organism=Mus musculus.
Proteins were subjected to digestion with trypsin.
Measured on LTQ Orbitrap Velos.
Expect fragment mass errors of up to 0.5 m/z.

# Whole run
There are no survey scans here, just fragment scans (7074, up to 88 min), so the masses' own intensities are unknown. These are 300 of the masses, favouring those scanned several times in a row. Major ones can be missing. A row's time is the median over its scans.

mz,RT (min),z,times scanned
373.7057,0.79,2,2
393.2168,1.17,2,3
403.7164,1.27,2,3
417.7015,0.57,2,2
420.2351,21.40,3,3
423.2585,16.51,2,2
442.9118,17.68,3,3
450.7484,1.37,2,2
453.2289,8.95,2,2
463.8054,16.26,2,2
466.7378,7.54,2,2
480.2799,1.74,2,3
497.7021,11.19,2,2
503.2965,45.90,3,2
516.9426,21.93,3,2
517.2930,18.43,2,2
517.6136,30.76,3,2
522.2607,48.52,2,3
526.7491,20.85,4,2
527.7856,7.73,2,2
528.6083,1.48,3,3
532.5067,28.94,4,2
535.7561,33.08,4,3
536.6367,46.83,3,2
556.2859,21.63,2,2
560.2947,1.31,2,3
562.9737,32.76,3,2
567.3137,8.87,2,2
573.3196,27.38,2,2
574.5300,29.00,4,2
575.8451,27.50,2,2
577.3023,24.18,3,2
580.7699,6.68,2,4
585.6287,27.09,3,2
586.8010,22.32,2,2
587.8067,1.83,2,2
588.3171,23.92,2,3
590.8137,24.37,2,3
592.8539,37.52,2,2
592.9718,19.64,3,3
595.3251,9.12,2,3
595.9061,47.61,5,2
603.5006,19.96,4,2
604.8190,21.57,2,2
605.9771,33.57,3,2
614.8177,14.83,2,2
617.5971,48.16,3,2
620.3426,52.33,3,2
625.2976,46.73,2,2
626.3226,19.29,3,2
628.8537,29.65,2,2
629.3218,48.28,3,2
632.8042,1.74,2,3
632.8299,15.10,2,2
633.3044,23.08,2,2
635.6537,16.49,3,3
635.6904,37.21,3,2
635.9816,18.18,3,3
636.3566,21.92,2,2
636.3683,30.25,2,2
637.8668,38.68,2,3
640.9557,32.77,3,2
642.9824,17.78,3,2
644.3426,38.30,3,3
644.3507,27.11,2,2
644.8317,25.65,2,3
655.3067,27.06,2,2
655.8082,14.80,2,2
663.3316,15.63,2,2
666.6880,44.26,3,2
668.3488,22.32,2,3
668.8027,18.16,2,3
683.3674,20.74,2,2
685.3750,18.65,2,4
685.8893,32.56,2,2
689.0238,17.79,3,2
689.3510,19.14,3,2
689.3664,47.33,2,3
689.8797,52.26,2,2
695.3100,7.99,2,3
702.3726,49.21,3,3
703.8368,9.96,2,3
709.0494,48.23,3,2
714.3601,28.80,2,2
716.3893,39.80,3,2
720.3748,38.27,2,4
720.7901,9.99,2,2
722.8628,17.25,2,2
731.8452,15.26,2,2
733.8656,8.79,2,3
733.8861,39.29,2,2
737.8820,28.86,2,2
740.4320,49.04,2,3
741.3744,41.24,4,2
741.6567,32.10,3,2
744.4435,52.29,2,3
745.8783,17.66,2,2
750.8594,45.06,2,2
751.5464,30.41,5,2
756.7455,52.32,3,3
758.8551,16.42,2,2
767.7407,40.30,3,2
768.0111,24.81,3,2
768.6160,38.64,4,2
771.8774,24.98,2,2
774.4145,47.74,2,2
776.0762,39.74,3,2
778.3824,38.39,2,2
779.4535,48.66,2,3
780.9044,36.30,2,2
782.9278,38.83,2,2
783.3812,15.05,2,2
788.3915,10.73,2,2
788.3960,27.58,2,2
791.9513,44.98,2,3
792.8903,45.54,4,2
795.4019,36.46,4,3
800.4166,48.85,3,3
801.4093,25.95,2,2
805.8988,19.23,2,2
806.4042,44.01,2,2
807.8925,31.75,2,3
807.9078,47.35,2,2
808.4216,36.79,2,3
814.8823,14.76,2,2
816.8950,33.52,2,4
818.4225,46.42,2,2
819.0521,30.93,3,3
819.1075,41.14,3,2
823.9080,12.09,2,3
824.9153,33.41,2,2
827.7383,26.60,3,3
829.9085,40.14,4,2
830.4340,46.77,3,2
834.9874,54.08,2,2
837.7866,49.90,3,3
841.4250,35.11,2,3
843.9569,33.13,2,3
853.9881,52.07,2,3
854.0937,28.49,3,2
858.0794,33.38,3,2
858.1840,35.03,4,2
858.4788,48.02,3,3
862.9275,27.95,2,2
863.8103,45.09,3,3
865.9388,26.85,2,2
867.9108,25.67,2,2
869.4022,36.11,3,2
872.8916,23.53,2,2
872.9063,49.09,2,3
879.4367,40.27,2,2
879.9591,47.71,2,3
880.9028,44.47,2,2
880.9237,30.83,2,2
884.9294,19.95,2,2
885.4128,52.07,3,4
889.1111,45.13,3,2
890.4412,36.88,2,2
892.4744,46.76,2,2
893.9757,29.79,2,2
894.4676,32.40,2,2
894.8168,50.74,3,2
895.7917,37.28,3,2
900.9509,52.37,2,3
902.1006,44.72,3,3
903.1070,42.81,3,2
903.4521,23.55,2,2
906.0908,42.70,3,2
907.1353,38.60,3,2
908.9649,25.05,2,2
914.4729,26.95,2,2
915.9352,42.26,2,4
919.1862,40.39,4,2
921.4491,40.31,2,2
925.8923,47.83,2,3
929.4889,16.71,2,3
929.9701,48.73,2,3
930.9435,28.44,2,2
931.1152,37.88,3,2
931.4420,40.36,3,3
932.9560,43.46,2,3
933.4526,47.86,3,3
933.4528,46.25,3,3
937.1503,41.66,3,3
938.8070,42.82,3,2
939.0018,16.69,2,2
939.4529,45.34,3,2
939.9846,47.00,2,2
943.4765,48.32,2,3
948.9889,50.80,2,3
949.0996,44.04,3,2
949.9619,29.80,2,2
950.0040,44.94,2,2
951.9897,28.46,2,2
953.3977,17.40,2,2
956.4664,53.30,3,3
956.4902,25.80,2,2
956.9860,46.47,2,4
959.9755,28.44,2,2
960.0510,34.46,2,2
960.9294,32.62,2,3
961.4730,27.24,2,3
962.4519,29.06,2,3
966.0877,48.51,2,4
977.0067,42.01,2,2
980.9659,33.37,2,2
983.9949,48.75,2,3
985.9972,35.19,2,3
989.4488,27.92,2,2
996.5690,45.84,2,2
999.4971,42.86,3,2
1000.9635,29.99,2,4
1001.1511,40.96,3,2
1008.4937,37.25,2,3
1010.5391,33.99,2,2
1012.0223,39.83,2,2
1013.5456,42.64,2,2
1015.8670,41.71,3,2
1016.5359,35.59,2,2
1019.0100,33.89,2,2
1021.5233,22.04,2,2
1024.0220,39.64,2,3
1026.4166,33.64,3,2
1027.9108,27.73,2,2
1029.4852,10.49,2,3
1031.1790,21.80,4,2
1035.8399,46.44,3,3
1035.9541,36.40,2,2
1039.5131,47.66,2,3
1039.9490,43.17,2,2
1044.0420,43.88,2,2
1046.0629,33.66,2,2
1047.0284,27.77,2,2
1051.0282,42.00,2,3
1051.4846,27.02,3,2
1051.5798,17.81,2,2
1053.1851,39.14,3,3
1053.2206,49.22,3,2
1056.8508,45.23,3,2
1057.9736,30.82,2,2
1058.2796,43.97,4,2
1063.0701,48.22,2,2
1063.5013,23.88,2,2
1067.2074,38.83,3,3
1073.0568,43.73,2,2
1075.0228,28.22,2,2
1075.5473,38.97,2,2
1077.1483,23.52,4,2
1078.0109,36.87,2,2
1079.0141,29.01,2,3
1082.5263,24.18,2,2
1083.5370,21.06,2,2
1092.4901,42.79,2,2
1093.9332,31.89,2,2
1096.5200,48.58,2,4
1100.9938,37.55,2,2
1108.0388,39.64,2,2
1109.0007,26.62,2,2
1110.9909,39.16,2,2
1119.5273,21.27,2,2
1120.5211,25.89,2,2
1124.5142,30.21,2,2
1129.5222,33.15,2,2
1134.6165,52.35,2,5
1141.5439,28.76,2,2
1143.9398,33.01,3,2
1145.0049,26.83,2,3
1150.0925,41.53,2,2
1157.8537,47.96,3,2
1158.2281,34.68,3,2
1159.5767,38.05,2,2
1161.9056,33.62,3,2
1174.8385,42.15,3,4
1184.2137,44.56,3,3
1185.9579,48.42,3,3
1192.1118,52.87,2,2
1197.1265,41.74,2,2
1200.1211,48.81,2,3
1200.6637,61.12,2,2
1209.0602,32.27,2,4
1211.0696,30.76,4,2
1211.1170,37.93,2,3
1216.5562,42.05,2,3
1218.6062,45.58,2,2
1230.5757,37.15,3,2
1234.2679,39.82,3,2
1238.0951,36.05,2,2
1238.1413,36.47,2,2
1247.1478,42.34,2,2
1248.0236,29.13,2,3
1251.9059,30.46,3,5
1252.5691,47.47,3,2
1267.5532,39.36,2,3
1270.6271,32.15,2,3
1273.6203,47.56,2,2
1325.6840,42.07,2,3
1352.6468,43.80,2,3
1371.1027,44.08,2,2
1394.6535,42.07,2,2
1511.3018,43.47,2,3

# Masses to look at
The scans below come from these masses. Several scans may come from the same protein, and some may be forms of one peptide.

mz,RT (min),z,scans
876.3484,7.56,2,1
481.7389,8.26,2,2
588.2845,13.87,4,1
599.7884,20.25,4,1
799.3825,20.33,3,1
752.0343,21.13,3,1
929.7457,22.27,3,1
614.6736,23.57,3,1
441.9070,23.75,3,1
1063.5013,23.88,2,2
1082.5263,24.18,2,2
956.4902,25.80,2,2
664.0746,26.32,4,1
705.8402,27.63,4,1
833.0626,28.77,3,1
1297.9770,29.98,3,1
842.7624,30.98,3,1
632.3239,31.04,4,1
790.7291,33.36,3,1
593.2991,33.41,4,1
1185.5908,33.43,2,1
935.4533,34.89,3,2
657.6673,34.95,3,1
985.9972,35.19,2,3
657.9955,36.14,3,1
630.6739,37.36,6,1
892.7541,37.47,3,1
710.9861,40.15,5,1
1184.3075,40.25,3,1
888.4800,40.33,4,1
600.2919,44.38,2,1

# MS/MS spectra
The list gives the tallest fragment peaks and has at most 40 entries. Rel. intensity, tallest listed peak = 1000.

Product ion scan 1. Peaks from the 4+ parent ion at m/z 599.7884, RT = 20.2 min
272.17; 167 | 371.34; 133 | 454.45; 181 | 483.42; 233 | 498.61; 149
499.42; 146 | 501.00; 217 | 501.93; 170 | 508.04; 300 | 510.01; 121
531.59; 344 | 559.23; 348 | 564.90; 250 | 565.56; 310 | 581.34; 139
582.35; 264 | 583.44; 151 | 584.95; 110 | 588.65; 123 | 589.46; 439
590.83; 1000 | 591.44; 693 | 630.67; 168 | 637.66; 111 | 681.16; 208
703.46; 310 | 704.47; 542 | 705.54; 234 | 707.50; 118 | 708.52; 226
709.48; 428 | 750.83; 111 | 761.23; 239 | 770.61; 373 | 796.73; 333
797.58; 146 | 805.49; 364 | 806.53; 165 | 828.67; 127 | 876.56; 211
Candidates, best first:
1. RDVKEIYSHMTC[Carbamidomethyl]ATDTQNVK | firm
Source protein: Guanine nucleotide-binding protein G(t) subunit alpha-1 (Gnat1, P20612)
Peaks accounted for: y5+ = 589.46, y6+ = 704.47, y7+ = 805.49, y8+ = 876.56, y12++ = 703.46, y13+++ = 498.61, y14++ = 828.67, y18+++ = 709.48, b2+ = 272.17, b3+ = 371.34, b9++ = 564.90, b10++ = 630.67, b11++ = 681.16, b11+++ = 454.45, b12++ = 761.23, b12+++ = 508.04, b13++ = 796.73, b13+++ = 531.59, y6+ iso1 = 705.54, y7+ iso1 = 806.53

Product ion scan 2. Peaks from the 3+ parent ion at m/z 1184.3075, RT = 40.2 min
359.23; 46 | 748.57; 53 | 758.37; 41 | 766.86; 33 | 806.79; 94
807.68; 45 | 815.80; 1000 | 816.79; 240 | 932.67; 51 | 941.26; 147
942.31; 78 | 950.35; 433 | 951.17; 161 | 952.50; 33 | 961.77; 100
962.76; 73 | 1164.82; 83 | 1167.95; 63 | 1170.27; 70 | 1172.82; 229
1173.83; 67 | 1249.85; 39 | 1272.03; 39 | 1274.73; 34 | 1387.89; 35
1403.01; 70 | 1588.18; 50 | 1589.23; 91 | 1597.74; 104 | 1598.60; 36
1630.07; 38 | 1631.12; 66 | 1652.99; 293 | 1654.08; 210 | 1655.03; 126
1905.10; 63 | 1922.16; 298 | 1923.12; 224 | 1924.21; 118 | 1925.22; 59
Candidates, best first:
1. RSDILLSLRPLHIDGPDHKLHLFENPAFSGR | good
Source protein: Beta-crystallin B3 (Crybb3, Q9JJU9)
Peaks accounted for: y7+ = 748.57, y11+ = 1274.73, y12+ = 1387.89, y14+ = 1652.99, y17+ = 1922.16, y17++ = 961.77, b3+ = 359.23, b14+ = 1630.07, b14++ = 815.80, b17++ = 950.35, y17-H2O++ = 952.50, b17-H2O++ = 941.26, y14+ iso1 = 1654.08, y17+ iso1 = 1923.12

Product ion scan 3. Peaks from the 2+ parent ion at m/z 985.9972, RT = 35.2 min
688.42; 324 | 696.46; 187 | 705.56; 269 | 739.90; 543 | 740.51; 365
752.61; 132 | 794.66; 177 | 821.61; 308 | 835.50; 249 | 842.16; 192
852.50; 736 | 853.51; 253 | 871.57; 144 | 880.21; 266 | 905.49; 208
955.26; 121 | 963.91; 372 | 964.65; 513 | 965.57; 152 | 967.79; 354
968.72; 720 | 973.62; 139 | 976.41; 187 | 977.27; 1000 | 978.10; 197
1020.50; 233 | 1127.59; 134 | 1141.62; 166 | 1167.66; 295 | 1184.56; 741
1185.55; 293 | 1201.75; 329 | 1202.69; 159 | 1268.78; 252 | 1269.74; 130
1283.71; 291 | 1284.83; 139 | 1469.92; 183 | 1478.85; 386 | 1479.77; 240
Candidates, best first:
1. VINGTWVGYEFPGYRGR | good
Source protein: Beta-crystallin B3 (Crybb3, Q9JJU9)
Peaks accounted for: y6+ = 705.56, y7+ = 852.50, y10+ = 1201.75, y13++ = 794.66, y15++ = 880.21, y7-NH3+ = 835.50, y9-NH3+ = 1127.59, y11-NH3+ = 1283.71, y12-NH3+ = 1469.92, b7-H2O+ = 752.61, b9-NH3+ = 973.62, prec-H2O++ = 977.27, y7+ iso1 = 853.51, y10+ iso1 = 1202.69, y11-NH3+ iso1 = 1284.83

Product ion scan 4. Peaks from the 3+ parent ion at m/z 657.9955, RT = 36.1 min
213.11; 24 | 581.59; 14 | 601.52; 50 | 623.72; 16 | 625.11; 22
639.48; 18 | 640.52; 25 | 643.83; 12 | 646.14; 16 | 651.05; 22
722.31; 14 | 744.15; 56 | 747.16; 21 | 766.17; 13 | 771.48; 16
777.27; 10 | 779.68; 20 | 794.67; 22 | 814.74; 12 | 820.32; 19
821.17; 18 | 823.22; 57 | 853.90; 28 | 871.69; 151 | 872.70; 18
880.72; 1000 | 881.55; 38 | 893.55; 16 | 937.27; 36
Candidates, best first:
1. VIN[Deamidated]GTWVGYEFPGYRGR | fair
Source protein: Beta-crystallin B3 (Crybb3, Q9JJU9), if the peptide is right
Peaks accounted for: y10++ = 601.52, y11++ = 651.05, y12++ = 744.15, y13++ = 794.67, y14++ = 823.22, y15++ = 880.72, y16++ = 937.27, b2+ = 213.11

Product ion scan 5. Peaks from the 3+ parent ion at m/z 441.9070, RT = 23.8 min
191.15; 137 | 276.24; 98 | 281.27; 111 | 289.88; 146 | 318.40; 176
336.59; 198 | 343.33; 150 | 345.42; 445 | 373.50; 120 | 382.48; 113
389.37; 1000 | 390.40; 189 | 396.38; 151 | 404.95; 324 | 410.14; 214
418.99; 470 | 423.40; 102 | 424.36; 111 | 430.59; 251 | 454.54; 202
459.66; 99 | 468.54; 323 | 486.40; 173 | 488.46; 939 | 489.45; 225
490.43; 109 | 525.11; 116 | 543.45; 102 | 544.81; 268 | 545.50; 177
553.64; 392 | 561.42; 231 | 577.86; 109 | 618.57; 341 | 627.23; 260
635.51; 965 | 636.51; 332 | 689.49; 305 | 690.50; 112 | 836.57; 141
Candidates, best first:
1. AFRGEQFVLEK | firm
Source protein: Beta-crystallin B3 (Crybb3, Q9JJU9)
Peaks accounted for: y2+ = 276.24, y3+ = 389.37, y4+ = 488.46, y5+ = 635.51, y5++ = 318.40, y6++ = 382.48, y9++ = 553.64, y10++ = 627.23, b5+ = 561.42, b5++ = 281.27, b6+ = 689.49, b6++ = 345.42, b7+ = 836.57, b7++ = 418.99, b8++ = 468.54, b9++ = 525.11, y6-H2O++ = 373.50, a2+ = 191.15, y3+ iso1 = 390.40, y4+ iso1 = 489.45, y5+ iso1 = 636.51, b6+ iso1 = 690.50

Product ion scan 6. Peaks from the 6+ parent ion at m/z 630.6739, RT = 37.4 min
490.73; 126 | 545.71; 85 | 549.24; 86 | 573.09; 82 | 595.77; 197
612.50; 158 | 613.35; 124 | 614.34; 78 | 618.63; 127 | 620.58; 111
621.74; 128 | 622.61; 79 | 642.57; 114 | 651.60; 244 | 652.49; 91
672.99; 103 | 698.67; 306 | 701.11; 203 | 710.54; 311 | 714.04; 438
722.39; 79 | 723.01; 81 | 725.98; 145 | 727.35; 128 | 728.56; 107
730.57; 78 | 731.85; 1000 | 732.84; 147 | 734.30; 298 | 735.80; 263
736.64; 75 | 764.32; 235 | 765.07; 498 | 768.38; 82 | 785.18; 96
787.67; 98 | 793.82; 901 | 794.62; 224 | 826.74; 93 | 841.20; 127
Candidates, best first: unidentified

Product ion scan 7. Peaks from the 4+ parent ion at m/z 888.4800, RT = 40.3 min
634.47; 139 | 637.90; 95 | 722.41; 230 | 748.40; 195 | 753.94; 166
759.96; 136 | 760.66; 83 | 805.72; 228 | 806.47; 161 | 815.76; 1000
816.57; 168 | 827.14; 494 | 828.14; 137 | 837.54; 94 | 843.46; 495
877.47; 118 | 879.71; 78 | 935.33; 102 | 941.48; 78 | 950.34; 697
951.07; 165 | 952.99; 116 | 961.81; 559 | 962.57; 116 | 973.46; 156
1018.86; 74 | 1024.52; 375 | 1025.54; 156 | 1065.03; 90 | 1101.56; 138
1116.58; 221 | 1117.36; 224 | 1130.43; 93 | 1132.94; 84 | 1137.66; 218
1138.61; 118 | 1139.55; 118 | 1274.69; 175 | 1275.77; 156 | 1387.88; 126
Same neutral mass as scan 2, in a different charge state and at about the same time. The peaks in common include scan 2's b14++, b17++, y7+, y11+, y12+ and y17++.
Candidates, best first:
1. RSDILLSLRPLHIDGPDHKLHLFENPAFSGR | good
Source protein: Beta-crystallin B3 (Crybb3, Q9JJU9)
Peaks accounted for: y6+ = 634.47, y7+ = 748.40, y8+ = 877.47, y9+ = 1024.52, y10+ = 1137.66, y11+ = 1274.69, y11++ = 637.90, y12+ = 1387.88, y14++ = 827.14, y17++ = 961.81, y28+++ = 1065.03, b14++ = 815.76, b17++ = 950.34, b18++ = 1018.86, b19+++ = 722.41, b20++ = 1139.55, b21+++ = 805.72, b22+++ = 843.46, b25+++ = 973.46, b20-H2O++ = 1130.43, y9+ iso1 = 1025.54, y10+ iso1 = 1138.61, y11+ iso1 = 1275.77

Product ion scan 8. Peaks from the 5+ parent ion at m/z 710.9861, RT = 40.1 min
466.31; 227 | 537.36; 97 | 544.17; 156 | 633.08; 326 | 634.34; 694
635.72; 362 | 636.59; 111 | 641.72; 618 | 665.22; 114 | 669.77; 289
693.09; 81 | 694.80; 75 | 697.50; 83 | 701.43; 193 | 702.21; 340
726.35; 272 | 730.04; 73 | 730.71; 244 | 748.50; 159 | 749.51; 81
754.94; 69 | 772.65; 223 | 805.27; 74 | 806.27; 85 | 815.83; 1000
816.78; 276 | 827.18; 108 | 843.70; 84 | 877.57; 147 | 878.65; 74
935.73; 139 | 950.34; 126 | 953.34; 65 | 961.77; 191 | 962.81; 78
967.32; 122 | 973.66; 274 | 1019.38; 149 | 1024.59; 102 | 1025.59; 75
Same neutral mass as scan 7, at another charge and at about the same time. Recurring here: that scan's b14++, b17++, y6+, y7+, y8+, y9+ and y17++.
Candidates, best first:
1. RSDILLSLRPLHIDGPDHKLHLFENPAFSGR | good
Source protein: Beta-crystallin B3 (Crybb3, Q9JJU9)
Peaks accounted for: y4+ = 466.31, y5+ = 537.36, y6+ = 634.34, y7+ = 748.50, y8+ = 877.57, y9+ = 1024.59, y12++ = 694.80, y17++ = 961.77, y17+++ = 641.72, y18++ = 1019.38, b11++ = 633.08, b12++ = 701.43, b14++ = 815.83, b17++ = 950.34, y7+ iso1 = 749.51, y8+ iso1 = 878.65, y9+ iso1 = 1025.59

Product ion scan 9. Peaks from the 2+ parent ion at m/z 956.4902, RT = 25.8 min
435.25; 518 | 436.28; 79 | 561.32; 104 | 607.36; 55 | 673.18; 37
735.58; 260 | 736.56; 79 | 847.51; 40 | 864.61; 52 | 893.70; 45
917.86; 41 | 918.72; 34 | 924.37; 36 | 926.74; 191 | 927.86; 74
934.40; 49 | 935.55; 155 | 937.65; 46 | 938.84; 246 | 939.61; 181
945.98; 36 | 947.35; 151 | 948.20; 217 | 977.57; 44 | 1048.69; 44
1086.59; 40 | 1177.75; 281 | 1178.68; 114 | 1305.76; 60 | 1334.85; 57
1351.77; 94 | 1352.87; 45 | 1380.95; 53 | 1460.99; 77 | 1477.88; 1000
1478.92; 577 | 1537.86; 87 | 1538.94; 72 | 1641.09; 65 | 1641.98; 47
Against scan 5, this peptide measures about 588.27 Da heavier. Shared peaks include scan 5's b5+. Shifted by that mass: scan 5's y2+ to 864.61 (y7+ here), y3+ to 977.57 (y8+ here).
Candidates, best first:
1. AFRGEQFVLEKGDYPR | firm
Source protein: Beta-crystallin B3 (Crybb3, Q9JJU9)
Peaks accounted for: y3+ = 435.25, y5+ = 607.36, y6+ = 735.58, y7+ = 864.61, y8+ = 977.57, y11+ = 1351.77, y13+ = 1537.86, b5+ = 561.32, b8+ = 935.55, b9+ = 1048.69, b10+ = 1177.75, b11+ = 1305.76, b13+ = 1477.88, prec-H2O++ = 947.35, y3+ iso1 = 436.28, y6+ iso1 = 736.56, b10+ iso1 = 1178.68, y11+ iso1 = 1352.87, b13+ iso1 = 1478.92, y13+ iso1 = 1538.94

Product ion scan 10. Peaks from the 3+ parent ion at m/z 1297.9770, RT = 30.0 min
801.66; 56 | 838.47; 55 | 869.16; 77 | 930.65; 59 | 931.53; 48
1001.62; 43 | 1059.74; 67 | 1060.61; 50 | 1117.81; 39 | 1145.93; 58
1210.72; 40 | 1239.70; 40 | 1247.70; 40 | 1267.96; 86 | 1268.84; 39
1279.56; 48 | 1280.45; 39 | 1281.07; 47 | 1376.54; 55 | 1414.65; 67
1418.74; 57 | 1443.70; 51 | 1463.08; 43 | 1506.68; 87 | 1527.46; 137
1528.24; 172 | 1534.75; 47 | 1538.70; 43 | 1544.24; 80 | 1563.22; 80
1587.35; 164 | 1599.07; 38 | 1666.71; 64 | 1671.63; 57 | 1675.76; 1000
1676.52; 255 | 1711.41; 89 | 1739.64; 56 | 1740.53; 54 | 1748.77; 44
Candidates, best first:
1. RC[Carbamidomethyl]ELSAEC[Carbamidomethyl]PNLTDSLLEKVGSIQVESGPWLAFER picked at isotope +1 | tentative
Source protein: Beta-crystallin B3 (Crybb3, Q9JJU9), if the peptide is right
Peaks accounted for: y12+ = 1418.74, y15+ = 1675.76, y15++ = 838.47, y23++ = 1281.07, b12-NH3+ = 1414.65

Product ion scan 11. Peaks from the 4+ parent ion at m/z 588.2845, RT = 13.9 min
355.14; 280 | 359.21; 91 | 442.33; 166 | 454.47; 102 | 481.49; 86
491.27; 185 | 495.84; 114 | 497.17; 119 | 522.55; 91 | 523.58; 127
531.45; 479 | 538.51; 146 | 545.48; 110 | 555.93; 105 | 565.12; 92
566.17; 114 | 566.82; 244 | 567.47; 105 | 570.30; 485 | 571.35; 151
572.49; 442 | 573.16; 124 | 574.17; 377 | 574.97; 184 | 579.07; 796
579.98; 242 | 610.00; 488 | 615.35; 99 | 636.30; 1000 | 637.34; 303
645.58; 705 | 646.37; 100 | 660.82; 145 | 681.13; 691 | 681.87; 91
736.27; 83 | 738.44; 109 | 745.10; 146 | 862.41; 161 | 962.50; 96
Candidates, best first:
1. [Acetyl]-AEQHGAPEQAAAGKSHGGLGGSYK | firm
Source protein: Beta-crystallin B3 (Crybb3, Q9JJU9)
Peaks accounted for: y8+ = 738.44, y10+ = 962.50, y12++ = 574.17, y13++ = 610.00, y14++ = 645.58, y16++ = 745.10, y16+++ = 497.17, y18+++ = 572.49, y21+++ = 660.82, b5+ = 565.12, b6+ = 636.30, b8+ = 862.41, b9++ = 495.84, b10++ = 531.45, b16+++ = 538.51, y15+++ or y4+ = 454.47, b6+ iso1 = 637.34

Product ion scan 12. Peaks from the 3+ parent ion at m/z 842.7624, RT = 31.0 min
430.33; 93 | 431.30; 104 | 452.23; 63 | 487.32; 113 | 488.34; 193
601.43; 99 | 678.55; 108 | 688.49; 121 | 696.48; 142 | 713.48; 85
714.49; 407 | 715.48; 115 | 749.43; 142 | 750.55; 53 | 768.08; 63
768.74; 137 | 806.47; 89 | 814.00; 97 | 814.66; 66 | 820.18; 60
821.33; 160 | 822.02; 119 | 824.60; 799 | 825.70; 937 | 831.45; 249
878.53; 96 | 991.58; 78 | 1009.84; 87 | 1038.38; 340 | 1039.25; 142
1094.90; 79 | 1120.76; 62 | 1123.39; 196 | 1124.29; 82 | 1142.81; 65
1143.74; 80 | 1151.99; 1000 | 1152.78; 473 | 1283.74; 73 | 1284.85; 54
Candidates, best first:
1. SHGGLGGSYKVTVYELENFQGKR | firm
Source protein: Beta-crystallin B3 (Crybb3, Q9JJU9)
Peaks accounted for: y4+ = 488.34, y6+ = 749.43, y7+ = 878.53, y8+ = 991.58, y9+ = 1120.76, y10+ = 1283.74, y17++ = 1009.84, y18++ = 1038.38, y19++ = 1094.90, y20++ = 1123.39, y21++ = 1151.99, y22+++ = 814.00, b5+ = 452.23, b15++ = 768.74, b16++ = 824.60, y21-H2O++ = 1142.81, y6+ iso1 = 750.55, y10+ iso1 = 1284.85

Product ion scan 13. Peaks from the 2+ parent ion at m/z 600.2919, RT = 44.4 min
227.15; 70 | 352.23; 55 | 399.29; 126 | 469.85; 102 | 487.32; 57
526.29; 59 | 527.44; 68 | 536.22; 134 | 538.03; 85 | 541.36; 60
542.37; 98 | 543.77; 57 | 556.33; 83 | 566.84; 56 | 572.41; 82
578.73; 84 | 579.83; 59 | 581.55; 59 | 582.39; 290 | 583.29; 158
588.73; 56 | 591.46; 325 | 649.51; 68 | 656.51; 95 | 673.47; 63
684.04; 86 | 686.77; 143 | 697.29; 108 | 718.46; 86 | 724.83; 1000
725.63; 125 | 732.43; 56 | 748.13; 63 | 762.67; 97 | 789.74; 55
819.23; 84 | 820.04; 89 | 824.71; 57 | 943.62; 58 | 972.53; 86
Candidates, best first:
1. GAGASAEEKHSR | firm
Source protein: Guanine nucleotide-binding protein G(t) subunit alpha-1 (Gnat1, P20612)
Peaks accounted for: y3+ = 399.29, y4+ = 527.44, y5+ = 656.51, y8+ = 943.62, y10++ = 536.22, b8+ = 673.47, b10++ = 469.85, b7-H2O+ = 526.29, prec-H2O++ = 591.46

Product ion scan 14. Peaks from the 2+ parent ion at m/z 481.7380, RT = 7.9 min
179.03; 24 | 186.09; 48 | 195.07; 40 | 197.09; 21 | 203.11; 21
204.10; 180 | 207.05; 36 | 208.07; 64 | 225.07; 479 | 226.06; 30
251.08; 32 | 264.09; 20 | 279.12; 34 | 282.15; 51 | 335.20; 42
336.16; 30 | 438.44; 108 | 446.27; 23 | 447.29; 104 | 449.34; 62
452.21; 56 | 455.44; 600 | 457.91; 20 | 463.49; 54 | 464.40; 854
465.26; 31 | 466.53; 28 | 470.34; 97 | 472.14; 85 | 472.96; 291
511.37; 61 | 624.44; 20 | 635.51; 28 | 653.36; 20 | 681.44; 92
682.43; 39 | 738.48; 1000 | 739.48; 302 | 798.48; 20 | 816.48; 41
Candidates, best first:
1. SHGGLGGSYK | firm
Source protein: Beta-crystallin B3 (Crybb3, Q9JJU9)
Peaks accounted for: y5+ = 511.37, y6+ = 624.44, y7+ = 681.44, y8+ = 738.48, y9++ = 438.44, b2+ = 225.07, b3+ = 282.15, b5+ = 452.21, b8+ = 653.36, b9+ = 816.48, b3-H2O+ = 264.09, b9-H2O+ = 798.48, a2+ = 197.09, prec-H2O++ = 472.96, y7+ iso1 = 682.43, y8+ iso1 = 739.48

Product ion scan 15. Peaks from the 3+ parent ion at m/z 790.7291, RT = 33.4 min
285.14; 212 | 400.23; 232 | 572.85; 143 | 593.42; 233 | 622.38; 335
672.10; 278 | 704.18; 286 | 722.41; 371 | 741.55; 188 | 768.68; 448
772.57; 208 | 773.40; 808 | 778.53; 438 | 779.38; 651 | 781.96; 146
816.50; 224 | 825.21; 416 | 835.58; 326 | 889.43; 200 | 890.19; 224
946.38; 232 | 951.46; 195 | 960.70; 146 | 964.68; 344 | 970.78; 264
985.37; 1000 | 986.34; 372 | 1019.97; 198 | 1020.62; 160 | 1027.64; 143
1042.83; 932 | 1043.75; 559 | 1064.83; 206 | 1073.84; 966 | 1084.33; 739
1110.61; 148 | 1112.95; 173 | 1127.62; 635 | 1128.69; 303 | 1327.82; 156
Relative to scan 12, this peptide measures about 156.10 Da lighter. Recurring here: that scan's b15++. Moved by the same mass: scan 12's y6+ to 593.42 (y5+ here), y7+ to 722.41 (y6+ here), y8+ to 835.58 (y7+ here), y9+ to 964.68 (y8+ here), y10+ to 1127.62 (y9+ here).
Candidates, best first:
1. SHGGLGGSYKVTVYELENFQGK | firm
Source protein: Beta-crystallin B3 (Crybb3, Q9JJU9)
Peaks accounted for: y5+ = 593.42, y6+ = 722.41, y7+ = 835.58, y8+ = 964.68, y9+ = 1127.62, y11+ = 1327.82, y20++ = 1073.84, b9+ = 816.50, b12++ = 572.85, b13++ = 622.38, b14++ = 704.18, b15++ = 768.68, b16++ = 825.21, b17++ = 889.43, b18++ = 946.38, b19++ = 1019.97, b20++ = 1084.33, b21++ = 1112.95, y9-NH3+ = 1110.61, y20-H2O++ = 1064.83, y9+ iso1 = 1128.69

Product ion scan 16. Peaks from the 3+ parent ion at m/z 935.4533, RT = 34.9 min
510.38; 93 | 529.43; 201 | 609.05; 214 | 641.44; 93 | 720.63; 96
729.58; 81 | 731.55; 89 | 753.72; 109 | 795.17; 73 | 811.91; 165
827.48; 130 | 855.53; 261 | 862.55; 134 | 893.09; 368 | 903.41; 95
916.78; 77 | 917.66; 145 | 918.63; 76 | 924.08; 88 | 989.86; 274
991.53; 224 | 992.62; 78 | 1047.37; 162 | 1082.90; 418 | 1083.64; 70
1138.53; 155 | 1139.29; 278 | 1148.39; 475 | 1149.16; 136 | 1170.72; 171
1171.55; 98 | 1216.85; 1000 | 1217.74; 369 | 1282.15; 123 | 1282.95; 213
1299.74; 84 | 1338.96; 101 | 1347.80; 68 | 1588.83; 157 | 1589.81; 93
Candidates, best first:
1. KLMHMADTIEEGTMPKEMSDIIQR | firm
Source protein: Guanine nucleotide-binding protein G(t) subunit alpha-1 (Gnat1, P20612)
Peaks accounted for: y4+ = 529.43, y6+ = 731.55, y7+ = 862.55, y8+ = 991.53, y10++ = 609.05, y11+ = 1347.80, y13++ = 753.72, y17++ = 989.86, y18++ = 1047.37, y19++ = 1082.90, y20++ = 1148.39, y22++ = 1282.15, y22+++ = 855.53, y23++ = 1338.96, y23+++ = 893.09, b4+ = 510.38, b5+ = 641.44, b7+ = 827.48, b10+ = 1170.72, b11+ = 1299.74, b13++ = 729.58, b14+ = 1588.83, b14++ = 795.17, b20++ = 1138.53, b13-H2O++ = 720.63, y21++ or y10+ = 1216.85, y8+ iso1 = 992.62, b10+ iso1 = 1171.55, b14+ iso1 = 1589.81

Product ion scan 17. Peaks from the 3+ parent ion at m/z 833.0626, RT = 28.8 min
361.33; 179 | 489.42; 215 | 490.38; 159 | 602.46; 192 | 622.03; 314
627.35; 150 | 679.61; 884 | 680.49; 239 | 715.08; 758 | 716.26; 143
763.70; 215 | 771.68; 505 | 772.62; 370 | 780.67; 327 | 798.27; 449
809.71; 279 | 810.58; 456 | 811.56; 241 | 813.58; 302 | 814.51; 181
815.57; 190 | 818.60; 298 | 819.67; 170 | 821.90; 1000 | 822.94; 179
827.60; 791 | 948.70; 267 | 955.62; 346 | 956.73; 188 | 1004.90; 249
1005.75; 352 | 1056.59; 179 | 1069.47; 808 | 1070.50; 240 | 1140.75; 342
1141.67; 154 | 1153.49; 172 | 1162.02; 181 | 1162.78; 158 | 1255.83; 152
Candidates, best first:
1. GEFRHWNEWDANQPQLQSVR | firm
Source protein: Beta-crystallin B3 (Crybb3, Q9JJU9)
Peaks accounted for: y3+ = 361.33, y4+ = 489.42, y5+ = 602.46, y7+ = 827.60, y8+ = 955.62, y10+ = 1140.75, y11+ = 1255.83, b5+ = 627.35, b6+ = 813.58, b8+ = 1056.59, b9++ = 622.03, b10++ = 679.61, b11++ = 715.08, b15++ = 948.70, b17++ = 1069.47, b19++ = 1162.02, y7-NH3+ = 810.58, y16++ or b16++ = 1004.90, y7-NH3+ iso1 = 811.56, b6+ iso1 = 814.51, y8+ iso1 = 956.73, y10+ iso1 = 1141.67

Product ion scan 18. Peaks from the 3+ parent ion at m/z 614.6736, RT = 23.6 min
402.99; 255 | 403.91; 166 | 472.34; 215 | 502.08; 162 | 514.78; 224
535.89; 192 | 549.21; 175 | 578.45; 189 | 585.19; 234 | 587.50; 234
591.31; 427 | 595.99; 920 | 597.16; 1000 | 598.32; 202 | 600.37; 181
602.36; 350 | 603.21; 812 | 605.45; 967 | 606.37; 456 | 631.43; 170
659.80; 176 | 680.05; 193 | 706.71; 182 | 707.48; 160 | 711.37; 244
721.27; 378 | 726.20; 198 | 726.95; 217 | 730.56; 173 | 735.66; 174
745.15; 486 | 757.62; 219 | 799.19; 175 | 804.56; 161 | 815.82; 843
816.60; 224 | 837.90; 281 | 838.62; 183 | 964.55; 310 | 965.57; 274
Candidates, best first: no peptide assigned

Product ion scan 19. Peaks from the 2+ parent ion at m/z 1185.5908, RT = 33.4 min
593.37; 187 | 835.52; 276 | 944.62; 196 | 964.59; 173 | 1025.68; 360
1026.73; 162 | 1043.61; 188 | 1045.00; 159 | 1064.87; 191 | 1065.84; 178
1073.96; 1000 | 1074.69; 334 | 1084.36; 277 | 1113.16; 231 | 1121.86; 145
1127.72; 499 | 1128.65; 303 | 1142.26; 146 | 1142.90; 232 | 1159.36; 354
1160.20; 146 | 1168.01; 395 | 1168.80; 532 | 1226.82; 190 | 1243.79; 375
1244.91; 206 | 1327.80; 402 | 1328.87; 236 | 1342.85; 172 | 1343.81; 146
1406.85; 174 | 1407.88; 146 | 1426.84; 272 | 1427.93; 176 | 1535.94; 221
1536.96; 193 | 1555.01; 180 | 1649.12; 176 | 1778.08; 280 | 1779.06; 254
Same neutral mass as scan 15, at another charge and at about the same time. Shared peaks include scan 15's b20++, y5+, y7+, y8+, y9+, y11+ and y20++.
Candidates, best first:
1. SHGGLGGSYKVTVYELENFQGK | firm
Source protein: Beta-crystallin B3 (Crybb3, Q9JJU9)
Peaks accounted for: y5+ = 593.37, y7+ = 835.52, y8+ = 964.59, y9+ = 1127.72, y10+ = 1226.82, y11+ = 1327.80, y12+ = 1426.84, y13+ = 1555.01, y20++ = 1073.96, y21++ = 1142.26, b10+ = 944.62, b11+ = 1043.61, b13+ = 1243.79, b14+ = 1406.85, b15+ = 1535.94, b16+ = 1649.12, b17+ = 1778.08, b20++ = 1084.36, y20-H2O++ = 1064.87, b11-H2O+ = 1025.68, b11-H2O+ iso1 = 1026.73, y9+ iso1 = 1128.65, b13+ iso1 = 1244.91, y11+ iso1 = 1328.87, b14+ iso1 = 1407.88, y12+ iso1 = 1427.93, b17+ iso1 = 1779.06

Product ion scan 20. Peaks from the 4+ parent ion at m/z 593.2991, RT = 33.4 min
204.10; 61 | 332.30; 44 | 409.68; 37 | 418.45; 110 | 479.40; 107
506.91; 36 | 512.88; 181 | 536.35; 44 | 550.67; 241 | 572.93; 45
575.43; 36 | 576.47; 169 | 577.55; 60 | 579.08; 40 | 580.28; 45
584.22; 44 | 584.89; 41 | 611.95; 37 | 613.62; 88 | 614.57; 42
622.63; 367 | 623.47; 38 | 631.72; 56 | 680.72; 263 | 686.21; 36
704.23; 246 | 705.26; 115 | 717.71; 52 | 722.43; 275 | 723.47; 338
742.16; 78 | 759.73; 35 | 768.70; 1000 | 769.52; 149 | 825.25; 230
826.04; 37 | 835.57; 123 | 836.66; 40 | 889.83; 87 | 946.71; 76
The same neutral mass as scan 15, at another charge and at about the same time. Shared peaks include that scan's b12++, b13++, b14++, b15++, b16++, b17++, y6+ and y7+.
Candidates, best first:
1. SHGGLGGSYKVTVYELENFQGK | good
Source protein: Beta-crystallin B3 (Crybb3, Q9JJU9)
Peaks accounted for: y2+ = 204.10, y3+ = 332.30, y4+ = 479.40, y6+ = 722.43, y7+ = 835.57, y7++ = 418.45, b12++ = 572.93, b13++ = 622.63, b14++ = 704.23, b15++ = 768.70, b15+++ = 512.88, b16++ = 825.25, b16+++ = 550.67, b17++ = 889.83, b19+++ = 680.72, b20+++ = 723.47, y5-H2O+ = 575.43, y5-NH3+ = 576.47, b13-H2O++ = 613.62, y5-NH3+ iso1 = 577.55, y7+ iso1 = 836.66

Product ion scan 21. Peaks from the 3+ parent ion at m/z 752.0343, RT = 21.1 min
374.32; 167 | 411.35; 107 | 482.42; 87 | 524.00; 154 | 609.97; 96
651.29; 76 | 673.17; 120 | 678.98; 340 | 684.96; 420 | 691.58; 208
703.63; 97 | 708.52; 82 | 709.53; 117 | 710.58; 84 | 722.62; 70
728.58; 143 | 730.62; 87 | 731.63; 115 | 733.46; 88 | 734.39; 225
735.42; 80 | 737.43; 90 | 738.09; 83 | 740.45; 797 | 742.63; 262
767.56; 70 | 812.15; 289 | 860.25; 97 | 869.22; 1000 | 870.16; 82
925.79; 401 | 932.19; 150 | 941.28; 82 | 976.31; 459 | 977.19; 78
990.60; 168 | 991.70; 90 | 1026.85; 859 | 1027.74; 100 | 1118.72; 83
Candidates, best first:
1. AMTTLNIQYGDSARQDDARK | good
Source protein: Guanine nucleotide-binding protein G(t) subunit alpha-1 (Gnat1, P20612)
Peaks accounted for: y3+ = 374.32, y9++ = 524.00, y11++ = 609.97, y12++ = 691.58, y14++ = 812.15, y15++ = 869.22, y16++ = 925.79, y17+++ = 651.29, y18++ = 1026.85, y18+++ = 684.96, b17++ = 941.28, b19+++ = 703.63, y17++ or b18++ = 976.31

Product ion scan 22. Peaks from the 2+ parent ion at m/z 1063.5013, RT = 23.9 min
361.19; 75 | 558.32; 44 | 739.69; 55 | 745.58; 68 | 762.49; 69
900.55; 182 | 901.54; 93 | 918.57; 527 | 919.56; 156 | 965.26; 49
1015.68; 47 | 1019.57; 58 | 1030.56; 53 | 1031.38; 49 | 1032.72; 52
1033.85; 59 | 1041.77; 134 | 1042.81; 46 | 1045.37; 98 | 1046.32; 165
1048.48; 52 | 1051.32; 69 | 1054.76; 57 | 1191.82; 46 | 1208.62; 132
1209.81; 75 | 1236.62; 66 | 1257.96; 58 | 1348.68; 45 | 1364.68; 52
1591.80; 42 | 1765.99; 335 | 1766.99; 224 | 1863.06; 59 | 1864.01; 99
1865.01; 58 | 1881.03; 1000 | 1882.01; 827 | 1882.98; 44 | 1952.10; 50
Candidates, best first:
1. AMTTLNIQYGDSARQDDAR | good
Source protein: Guanine nucleotide-binding protein G(t) subunit alpha-1 (Gnat1, P20612)
Peaks accounted for: y3+ = 361.19, y8+ = 918.57, b7+ = 745.58, b11+ = 1208.62, b16+ = 1765.99, b17+ = 1881.03, b18+ = 1952.10, y8-H2O+ = 900.55, y9-H2O+ = 1015.68, y11-NH3+ = 1236.62, y12-NH3+ = 1364.68, y14-NH3+ = 1591.80, b11-NH3+ = 1191.82, b13-H2O+ = 1348.68, b17-H2O+ = 1863.06, b17-NH3+ = 1864.01, prec-H2O++ = 1054.76, y8+ iso1 = 919.56, b11+ iso1 = 1209.81, b16+ iso1 = 1766.99, b17-NH3+ iso1 = 1865.01, b17+ iso1 = 1882.01

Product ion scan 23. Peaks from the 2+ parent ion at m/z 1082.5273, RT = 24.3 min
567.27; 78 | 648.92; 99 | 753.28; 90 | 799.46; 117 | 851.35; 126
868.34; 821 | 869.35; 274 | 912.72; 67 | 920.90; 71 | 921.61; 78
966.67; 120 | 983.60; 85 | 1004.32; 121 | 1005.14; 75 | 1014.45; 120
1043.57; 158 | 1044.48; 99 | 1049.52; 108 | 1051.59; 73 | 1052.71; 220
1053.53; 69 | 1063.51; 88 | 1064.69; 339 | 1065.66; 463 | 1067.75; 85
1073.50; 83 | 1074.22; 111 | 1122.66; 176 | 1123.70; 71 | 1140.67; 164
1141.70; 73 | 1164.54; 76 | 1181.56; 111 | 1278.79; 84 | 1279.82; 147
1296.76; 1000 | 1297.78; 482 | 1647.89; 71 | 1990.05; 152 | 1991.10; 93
Candidates, best first:
1. HWNEWDANQPQLQSVRR | firm
Source protein: Beta-crystallin B3 (Crybb3, Q9JJU9)
Peaks accounted for: y8+ = 983.60, y11+ = 1296.76, y11++ = 648.92, y13++ = 799.46, y15++ = 920.90, y16++ = 1014.45, b4+ = 567.27, b5+ = 753.28, b6+ = 868.34, b9+ = 1181.56, b13+ = 1647.89, b16+ = 1990.05, y8-NH3+ = 966.67, y11-H2O+ = 1278.79, y11-NH3+ = 1279.82, b6-NH3+ = 851.35, b9-NH3+ = 1164.54, prec-H2O++ = 1073.50, b6+ iso1 = 869.35, y11+ iso1 = 1297.78, b16+ iso1 = 1991.10

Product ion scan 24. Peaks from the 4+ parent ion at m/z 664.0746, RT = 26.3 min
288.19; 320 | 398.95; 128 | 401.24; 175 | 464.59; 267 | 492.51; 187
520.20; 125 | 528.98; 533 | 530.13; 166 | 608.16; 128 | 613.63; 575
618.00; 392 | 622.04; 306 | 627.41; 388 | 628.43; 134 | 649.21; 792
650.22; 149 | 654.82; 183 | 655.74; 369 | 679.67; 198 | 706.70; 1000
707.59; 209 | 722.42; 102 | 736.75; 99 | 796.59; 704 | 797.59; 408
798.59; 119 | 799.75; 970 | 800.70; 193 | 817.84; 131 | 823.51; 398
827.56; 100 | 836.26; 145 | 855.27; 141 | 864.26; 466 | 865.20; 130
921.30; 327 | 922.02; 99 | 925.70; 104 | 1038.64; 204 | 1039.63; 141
Against scan 17, the neutral mass is about 156.10 Da heavier. The peaks in common include scan 17's b5+, b9++ and b10++.
Candidates, best first:
1. GEFRHWNEWDANQPQLQSVRR | firm
Source protein: Beta-crystallin B3 (Crybb3, Q9JJU9)
Peaks accounted for: y8++ = 492.51, y10++ = 613.63, y11++ = 649.21, y12++ = 706.70, y13++ = 799.75, y14++ = 864.26, y15++ = 921.30, y19+++ = 823.51, b5+ = 627.41, b7++ = 464.59, b8++ = 528.98, b9++ = 622.04, b10++ = 679.67, b13++ = 836.26, b5+ iso1 = 628.43

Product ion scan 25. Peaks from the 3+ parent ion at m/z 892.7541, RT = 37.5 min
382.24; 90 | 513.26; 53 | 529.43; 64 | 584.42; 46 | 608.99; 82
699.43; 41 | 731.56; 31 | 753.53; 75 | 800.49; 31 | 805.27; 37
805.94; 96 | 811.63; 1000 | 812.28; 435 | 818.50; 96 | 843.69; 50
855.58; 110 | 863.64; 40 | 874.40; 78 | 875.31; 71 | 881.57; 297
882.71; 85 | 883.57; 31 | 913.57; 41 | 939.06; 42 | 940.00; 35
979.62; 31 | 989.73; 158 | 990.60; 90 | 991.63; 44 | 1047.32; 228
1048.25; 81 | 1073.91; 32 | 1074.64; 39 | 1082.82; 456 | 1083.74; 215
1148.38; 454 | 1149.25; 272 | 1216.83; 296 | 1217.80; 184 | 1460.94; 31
Relative to scan 16, this peptide measures about 128.10 Da lighter. Recurring here: that scan's y4+, y6+, y10++, y13++, y17++, y18++, y19++ and y20++. Shifted by that mass, divided by the ion's charge: scan 16's b4+ to 382.24 (b3+ here), b5+ to 513.26 (b4+ here), b7+ to 699.43 (b6+ here), b20++ to 1074.64 (b19++ here).
Candidates, best first:
1. LMHMADTIEEGTMPKEMSDIIQR | firm
Source protein: Guanine nucleotide-binding protein G(t) subunit alpha-1 (Gnat1, P20612)
Peaks accounted for: y4+ = 529.43, y6+ = 731.56, y10++ = 608.99, y13++ = 753.53, y16++ = 939.06, y17++ = 989.73, y18++ = 1047.32, y19++ = 1082.82, y20++ = 1148.38, y21+++ = 811.63, b3+ = 382.24, b4+ = 513.26, b5+ = 584.42, b6+ = 699.43, b7+ = 800.49, b8+ = 913.57, b15++ = 843.69, b19++ = 1074.64, y10+ or y21++ = 1216.83

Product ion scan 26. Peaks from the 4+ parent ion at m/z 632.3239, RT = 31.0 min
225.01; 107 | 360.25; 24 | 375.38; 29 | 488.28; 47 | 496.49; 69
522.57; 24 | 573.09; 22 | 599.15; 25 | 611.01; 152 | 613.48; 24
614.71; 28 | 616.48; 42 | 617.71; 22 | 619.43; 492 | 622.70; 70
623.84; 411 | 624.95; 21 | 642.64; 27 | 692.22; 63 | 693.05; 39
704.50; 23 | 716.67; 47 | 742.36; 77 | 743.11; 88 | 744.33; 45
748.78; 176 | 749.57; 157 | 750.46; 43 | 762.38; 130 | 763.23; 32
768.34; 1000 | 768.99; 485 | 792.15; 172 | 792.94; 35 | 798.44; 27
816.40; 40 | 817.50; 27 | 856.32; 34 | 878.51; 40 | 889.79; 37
Compared with scan 20, the neutral mass is about 156.10 Da heavier. Moved by the same mass: scan 20's y2+ to 360.25 (y3+ here), y3+ to 488.28 (y4+ here), y6+ to 878.51 (y7+ here).
Candidates, best first:
1. SHGGLGGSYKVTVYELENFQGKR | firm
Source protein: Beta-crystallin B3 (Crybb3, Q9JJU9)
Peaks accounted for: y3+ = 360.25, y4+ = 488.28, y6++ = 375.38, y7+ = 878.51, y13++ = 792.15, b2+ = 225.01, b9+ = 816.40, b9-H2O+ = 798.44, y21-H2O+++ or y21-NH3+++ = 762.38, b15++ or y21+++ = 768.34, b9+ iso1 = 817.50

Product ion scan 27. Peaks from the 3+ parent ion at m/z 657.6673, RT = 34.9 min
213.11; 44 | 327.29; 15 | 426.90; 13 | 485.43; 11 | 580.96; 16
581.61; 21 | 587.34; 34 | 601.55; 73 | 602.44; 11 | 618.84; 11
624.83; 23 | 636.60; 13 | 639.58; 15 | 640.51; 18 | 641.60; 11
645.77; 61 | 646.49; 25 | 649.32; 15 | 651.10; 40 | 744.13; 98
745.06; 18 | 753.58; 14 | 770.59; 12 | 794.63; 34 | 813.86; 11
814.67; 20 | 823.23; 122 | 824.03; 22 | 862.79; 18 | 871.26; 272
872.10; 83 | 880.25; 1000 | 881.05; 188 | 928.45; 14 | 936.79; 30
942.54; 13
Candidates, best first:
1. VINGTWVGYEFPGYRGR | firm
Source protein: Beta-crystallin B3 (Crybb3, Q9JJU9)
Peaks accounted for: y10++ = 601.55, y11++ = 651.10, y12++ = 744.13, y13++ = 794.63, y14++ = 823.23, y15++ = 880.25, y15+++ = 587.34, y16++ = 936.79, b2+ = 213.11, y15-H2O++ or y15-NH3++ = 871.26

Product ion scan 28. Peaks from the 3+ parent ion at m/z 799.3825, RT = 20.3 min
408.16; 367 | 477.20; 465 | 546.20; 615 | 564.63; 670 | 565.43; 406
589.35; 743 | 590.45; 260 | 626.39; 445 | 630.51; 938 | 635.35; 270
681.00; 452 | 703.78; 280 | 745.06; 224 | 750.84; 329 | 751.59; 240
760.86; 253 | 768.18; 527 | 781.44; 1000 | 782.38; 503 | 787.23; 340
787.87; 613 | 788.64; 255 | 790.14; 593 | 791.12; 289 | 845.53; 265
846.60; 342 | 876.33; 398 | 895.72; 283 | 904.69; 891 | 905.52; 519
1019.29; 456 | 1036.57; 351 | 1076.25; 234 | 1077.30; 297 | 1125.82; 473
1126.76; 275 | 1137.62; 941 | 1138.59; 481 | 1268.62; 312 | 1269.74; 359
Same neutral mass as scan 1, in a different charge state and at about the same time. Recurring here: that scan's b10++, b11++, b12++, y5+, y8+ and y12++.
Candidates, best first:
1. RDVKEIYSHMTC[Carbamidomethyl]ATDTQNVK | firm
Source protein: Guanine nucleotide-binding protein G(t) subunit alpha-1 (Gnat1, P20612)
Peaks accounted for: y5+ = 589.35, y8+ = 876.33, y9+ = 1036.57, y10+ = 1137.62, y11+ = 1268.62, y12++ = 703.78, b10++ = 630.51, b11++ = 681.00, b12++ = 760.86, b17++ = 1019.29, b18++ = 1076.25, b19++ = 1125.82, b19+++ = 750.84, b15-H2O++ = 895.72, b15++ or b7+ = 904.69, y5+ iso1 = 590.45, y10+ iso1 = 1138.59

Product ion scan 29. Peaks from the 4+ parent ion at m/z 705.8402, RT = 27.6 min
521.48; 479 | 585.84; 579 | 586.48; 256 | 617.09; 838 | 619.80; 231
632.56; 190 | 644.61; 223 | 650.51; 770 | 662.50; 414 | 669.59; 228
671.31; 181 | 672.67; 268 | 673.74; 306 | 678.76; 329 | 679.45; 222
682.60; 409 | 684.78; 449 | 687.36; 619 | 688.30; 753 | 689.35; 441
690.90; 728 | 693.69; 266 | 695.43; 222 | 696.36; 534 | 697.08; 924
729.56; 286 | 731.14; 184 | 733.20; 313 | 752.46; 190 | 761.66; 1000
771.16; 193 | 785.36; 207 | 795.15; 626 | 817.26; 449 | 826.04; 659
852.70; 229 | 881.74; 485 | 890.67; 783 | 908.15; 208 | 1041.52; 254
Relative to scan 16, this peptide measures about 15.99 Da heavier. The peaks in common include scan 16's b13++ and b14++. Shifted by that mass, divided by the ion's charge: that scan's y13++ to 761.66.
Candidates, best first:
1. KLMHMADTIEEGTMPKEM[Oxidation]SDIIQR | good
Source protein: Guanine nucleotide-binding protein G(t) subunit alpha-1 (Gnat1, P20612)
Peaks accounted for: y5+ = 644.61, y12++ = 733.20, y13++ = 761.66, y14++ = 826.04, y15++ = 890.67, y20+++ = 771.16, b9+ = 1041.52, b9++ = 521.48, b10++ = 585.84, b11++ = 650.51, b12++ = 678.76, b13++ = 729.56, b14++ = 795.15, y13-H2O++ = 752.46, b6-NH3+ = 695.43

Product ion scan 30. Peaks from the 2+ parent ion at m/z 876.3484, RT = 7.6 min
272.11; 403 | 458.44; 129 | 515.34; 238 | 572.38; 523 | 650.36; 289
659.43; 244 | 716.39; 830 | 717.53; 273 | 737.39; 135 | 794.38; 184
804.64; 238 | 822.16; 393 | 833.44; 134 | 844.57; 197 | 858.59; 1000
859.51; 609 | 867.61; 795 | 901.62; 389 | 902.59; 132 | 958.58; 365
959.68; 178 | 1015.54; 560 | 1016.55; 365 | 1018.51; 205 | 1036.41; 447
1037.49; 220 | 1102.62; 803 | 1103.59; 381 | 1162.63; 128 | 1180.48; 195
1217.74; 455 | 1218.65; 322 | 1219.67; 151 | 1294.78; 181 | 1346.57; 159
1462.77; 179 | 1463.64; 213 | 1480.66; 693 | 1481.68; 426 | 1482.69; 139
Candidates, best first:
1. SGC[Carbamidomethyl]TEDSGGGQGSGGGEPR | firm
Source protein: IMP dehydrogenase (Impdh1, F6XXH9)
Peaks accounted for: y2+ = 272.11, y4+ = 458.44, y5+ = 515.34, y6+ = 572.38, y7+ = 659.43, y8+ = 716.39, y9+ = 844.57, y10+ = 901.62, y11+ = 958.58, y12+ = 1015.54, y13+ = 1102.62, y14+ = 1217.74, y15+ = 1346.57, y17++ = 804.64, b6+ = 650.36, b7+ = 737.39, b8+ = 794.38, b11+ = 1036.41, b13+ = 1180.48, b17+ = 1480.66, b11-H2O+ = 1018.51, b13-H2O+ = 1162.63, b17-H2O+ = 1462.77, b17-NH3+ = 1463.64, prec-H2O++ = 867.61, y8+ iso1 = 717.53, y10+ iso1 = 902.59, y11+ iso1 = 959.68, y12+ iso1 = 1016.55, b11+ iso1 = 1037.49, y13+ iso1 = 1103.59, y14+ iso1 = 1218.65, b17+ iso1 = 1481.68

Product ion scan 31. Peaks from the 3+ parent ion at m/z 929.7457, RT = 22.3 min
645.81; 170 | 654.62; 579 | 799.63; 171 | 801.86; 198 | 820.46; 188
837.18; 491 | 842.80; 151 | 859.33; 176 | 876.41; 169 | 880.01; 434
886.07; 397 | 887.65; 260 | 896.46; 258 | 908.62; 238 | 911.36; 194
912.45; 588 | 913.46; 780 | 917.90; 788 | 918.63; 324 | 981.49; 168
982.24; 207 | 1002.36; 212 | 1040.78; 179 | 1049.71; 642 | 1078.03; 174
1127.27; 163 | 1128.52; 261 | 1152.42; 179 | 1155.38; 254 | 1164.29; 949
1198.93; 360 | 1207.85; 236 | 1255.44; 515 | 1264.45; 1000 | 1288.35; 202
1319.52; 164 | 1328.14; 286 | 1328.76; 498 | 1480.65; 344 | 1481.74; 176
Candidates, best first:
1. SGC[Carbamidomethyl]TEDSGGGQGSGGGEPRGPPLGTASLQN | good
Source protein: IMP dehydrogenase (Impdh1, F6XXH9)
Peaks accounted for: y13++ = 654.62, y19++ = 876.41, y25++ = 1127.27, b17+ = 1480.65, b23++ = 1049.71, b24++ = 1078.03, b25++ = 1128.52, b26++ = 1164.29, b27++ = 1207.85, b28++ = 1264.45, b29++ = 1328.14, a13+ = 1152.42, b17+ iso1 = 1481.74

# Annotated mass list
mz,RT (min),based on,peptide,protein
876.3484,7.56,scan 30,SGC[Carbamidomethyl]TEDSGGGQGSGGGEPR,Impdh1
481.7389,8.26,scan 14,SHGGLGGSYK,Crybb3
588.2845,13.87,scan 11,[Acetyl]-AEQHGAPEQAAAGKSHGGLGGSYK,Crybb3
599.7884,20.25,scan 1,RDVKEIYSHMTC[Carbamidomethyl]ATDTQNVK,Gnat1
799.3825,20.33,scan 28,RDVKEIYSHMTC[Carbamidomethyl]ATDTQNVK,Gnat1
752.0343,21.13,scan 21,AMTTLNIQYGDSARQDDARK,Gnat1
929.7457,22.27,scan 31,SGC[Carbamidomethyl]TEDSGGGQGSGGGEPRGPPLGTASLQN,Impdh1
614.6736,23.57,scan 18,no label,-
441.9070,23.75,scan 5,AFRGEQFVLEK,Crybb3
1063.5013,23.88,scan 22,AMTTLNIQYGDSARQDDAR,Gnat1
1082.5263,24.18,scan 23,HWNEWDANQPQLQSVRR,Crybb3
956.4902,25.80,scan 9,AFRGEQFVLEKGDYPR,Crybb3
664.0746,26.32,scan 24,GEFRHWNEWDANQPQLQSVRR,Crybb3
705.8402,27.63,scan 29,KLMHMADTIEEGTMPKEM[Oxidation]SDIIQR,Gnat1
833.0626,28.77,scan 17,GEFRHWNEWDANQPQLQSVR,Crybb3
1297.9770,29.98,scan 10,RC[Carbamidomethyl]ELSAEC[Carbamidomethyl]PNLTDSLLEKVGSIQVESGPWLAFER picked at isotope +1 (uncertain),"Crybb3, if the peptide is right"
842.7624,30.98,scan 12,SHGGLGGSYKVTVYELENFQGKR,Crybb3
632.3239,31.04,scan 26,SHGGLGGSYKVTVYELENFQGKR,Crybb3
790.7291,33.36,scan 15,SHGGLGGSYKVTVYELENFQGK,Crybb3
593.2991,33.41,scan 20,SHGGLGGSYKVTVYELENFQGK,Crybb3
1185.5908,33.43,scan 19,SHGGLGGSYKVTVYELENFQGK,Crybb3
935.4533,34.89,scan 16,KLMHMADTIEEGTMPKEMSDIIQR,Gnat1
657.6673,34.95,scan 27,VINGTWVGYEFPGYRGR,Crybb3
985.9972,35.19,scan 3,VINGTWVGYEFPGYRGR,Crybb3
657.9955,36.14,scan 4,VIN[Deamidated]GTWVGYEFPGYRGR (uncertain),"Crybb3, if the peptide is right"
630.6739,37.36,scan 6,no label,-
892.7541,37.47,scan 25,LMHMADTIEEGTMPKEMSDIIQR,Gnat1
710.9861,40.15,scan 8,RSDILLSLRPLHIDGPDHKLHLFENPAFSGR,Crybb3
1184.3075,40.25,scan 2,RSDILLSLRPLHIDGPDHKLHLFENPAFSGR,Crybb3
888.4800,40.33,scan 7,RSDILLSLRPLHIDGPDHKLHLFENPAFSGR,Crybb3
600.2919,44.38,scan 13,GAGASAEEKHSR,Gnat1

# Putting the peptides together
- Scans 1, 13, 16, 21, 22, 25, 28 and 29: 6 peptides of Guanine nucleotide-binding protein G(t) subunit alpha-1 (Gnat1, P20612). These scans cover residues 2-13, 83-125 and 310-329 of its 350 residues.
- Scans 2, 3, 5, 7, 8, 9, 11, 12, 14, 15, 17, 19, 20, 23, 24, 26 and 27: 11 peptides of Beta-crystallin B3 (Crybb3, Q9JJU9). These scans cover residues 2-38, 73-88, 97-127, 153-169 and 176-196 of its 211 residues. Scans 4 and 10 may belong here too.
- Scans 30 and 31: 2 peptides of IMP dehydrogenase (Impdh1, F6XXH9). These scans cover residues 158-187 of its 187 residues.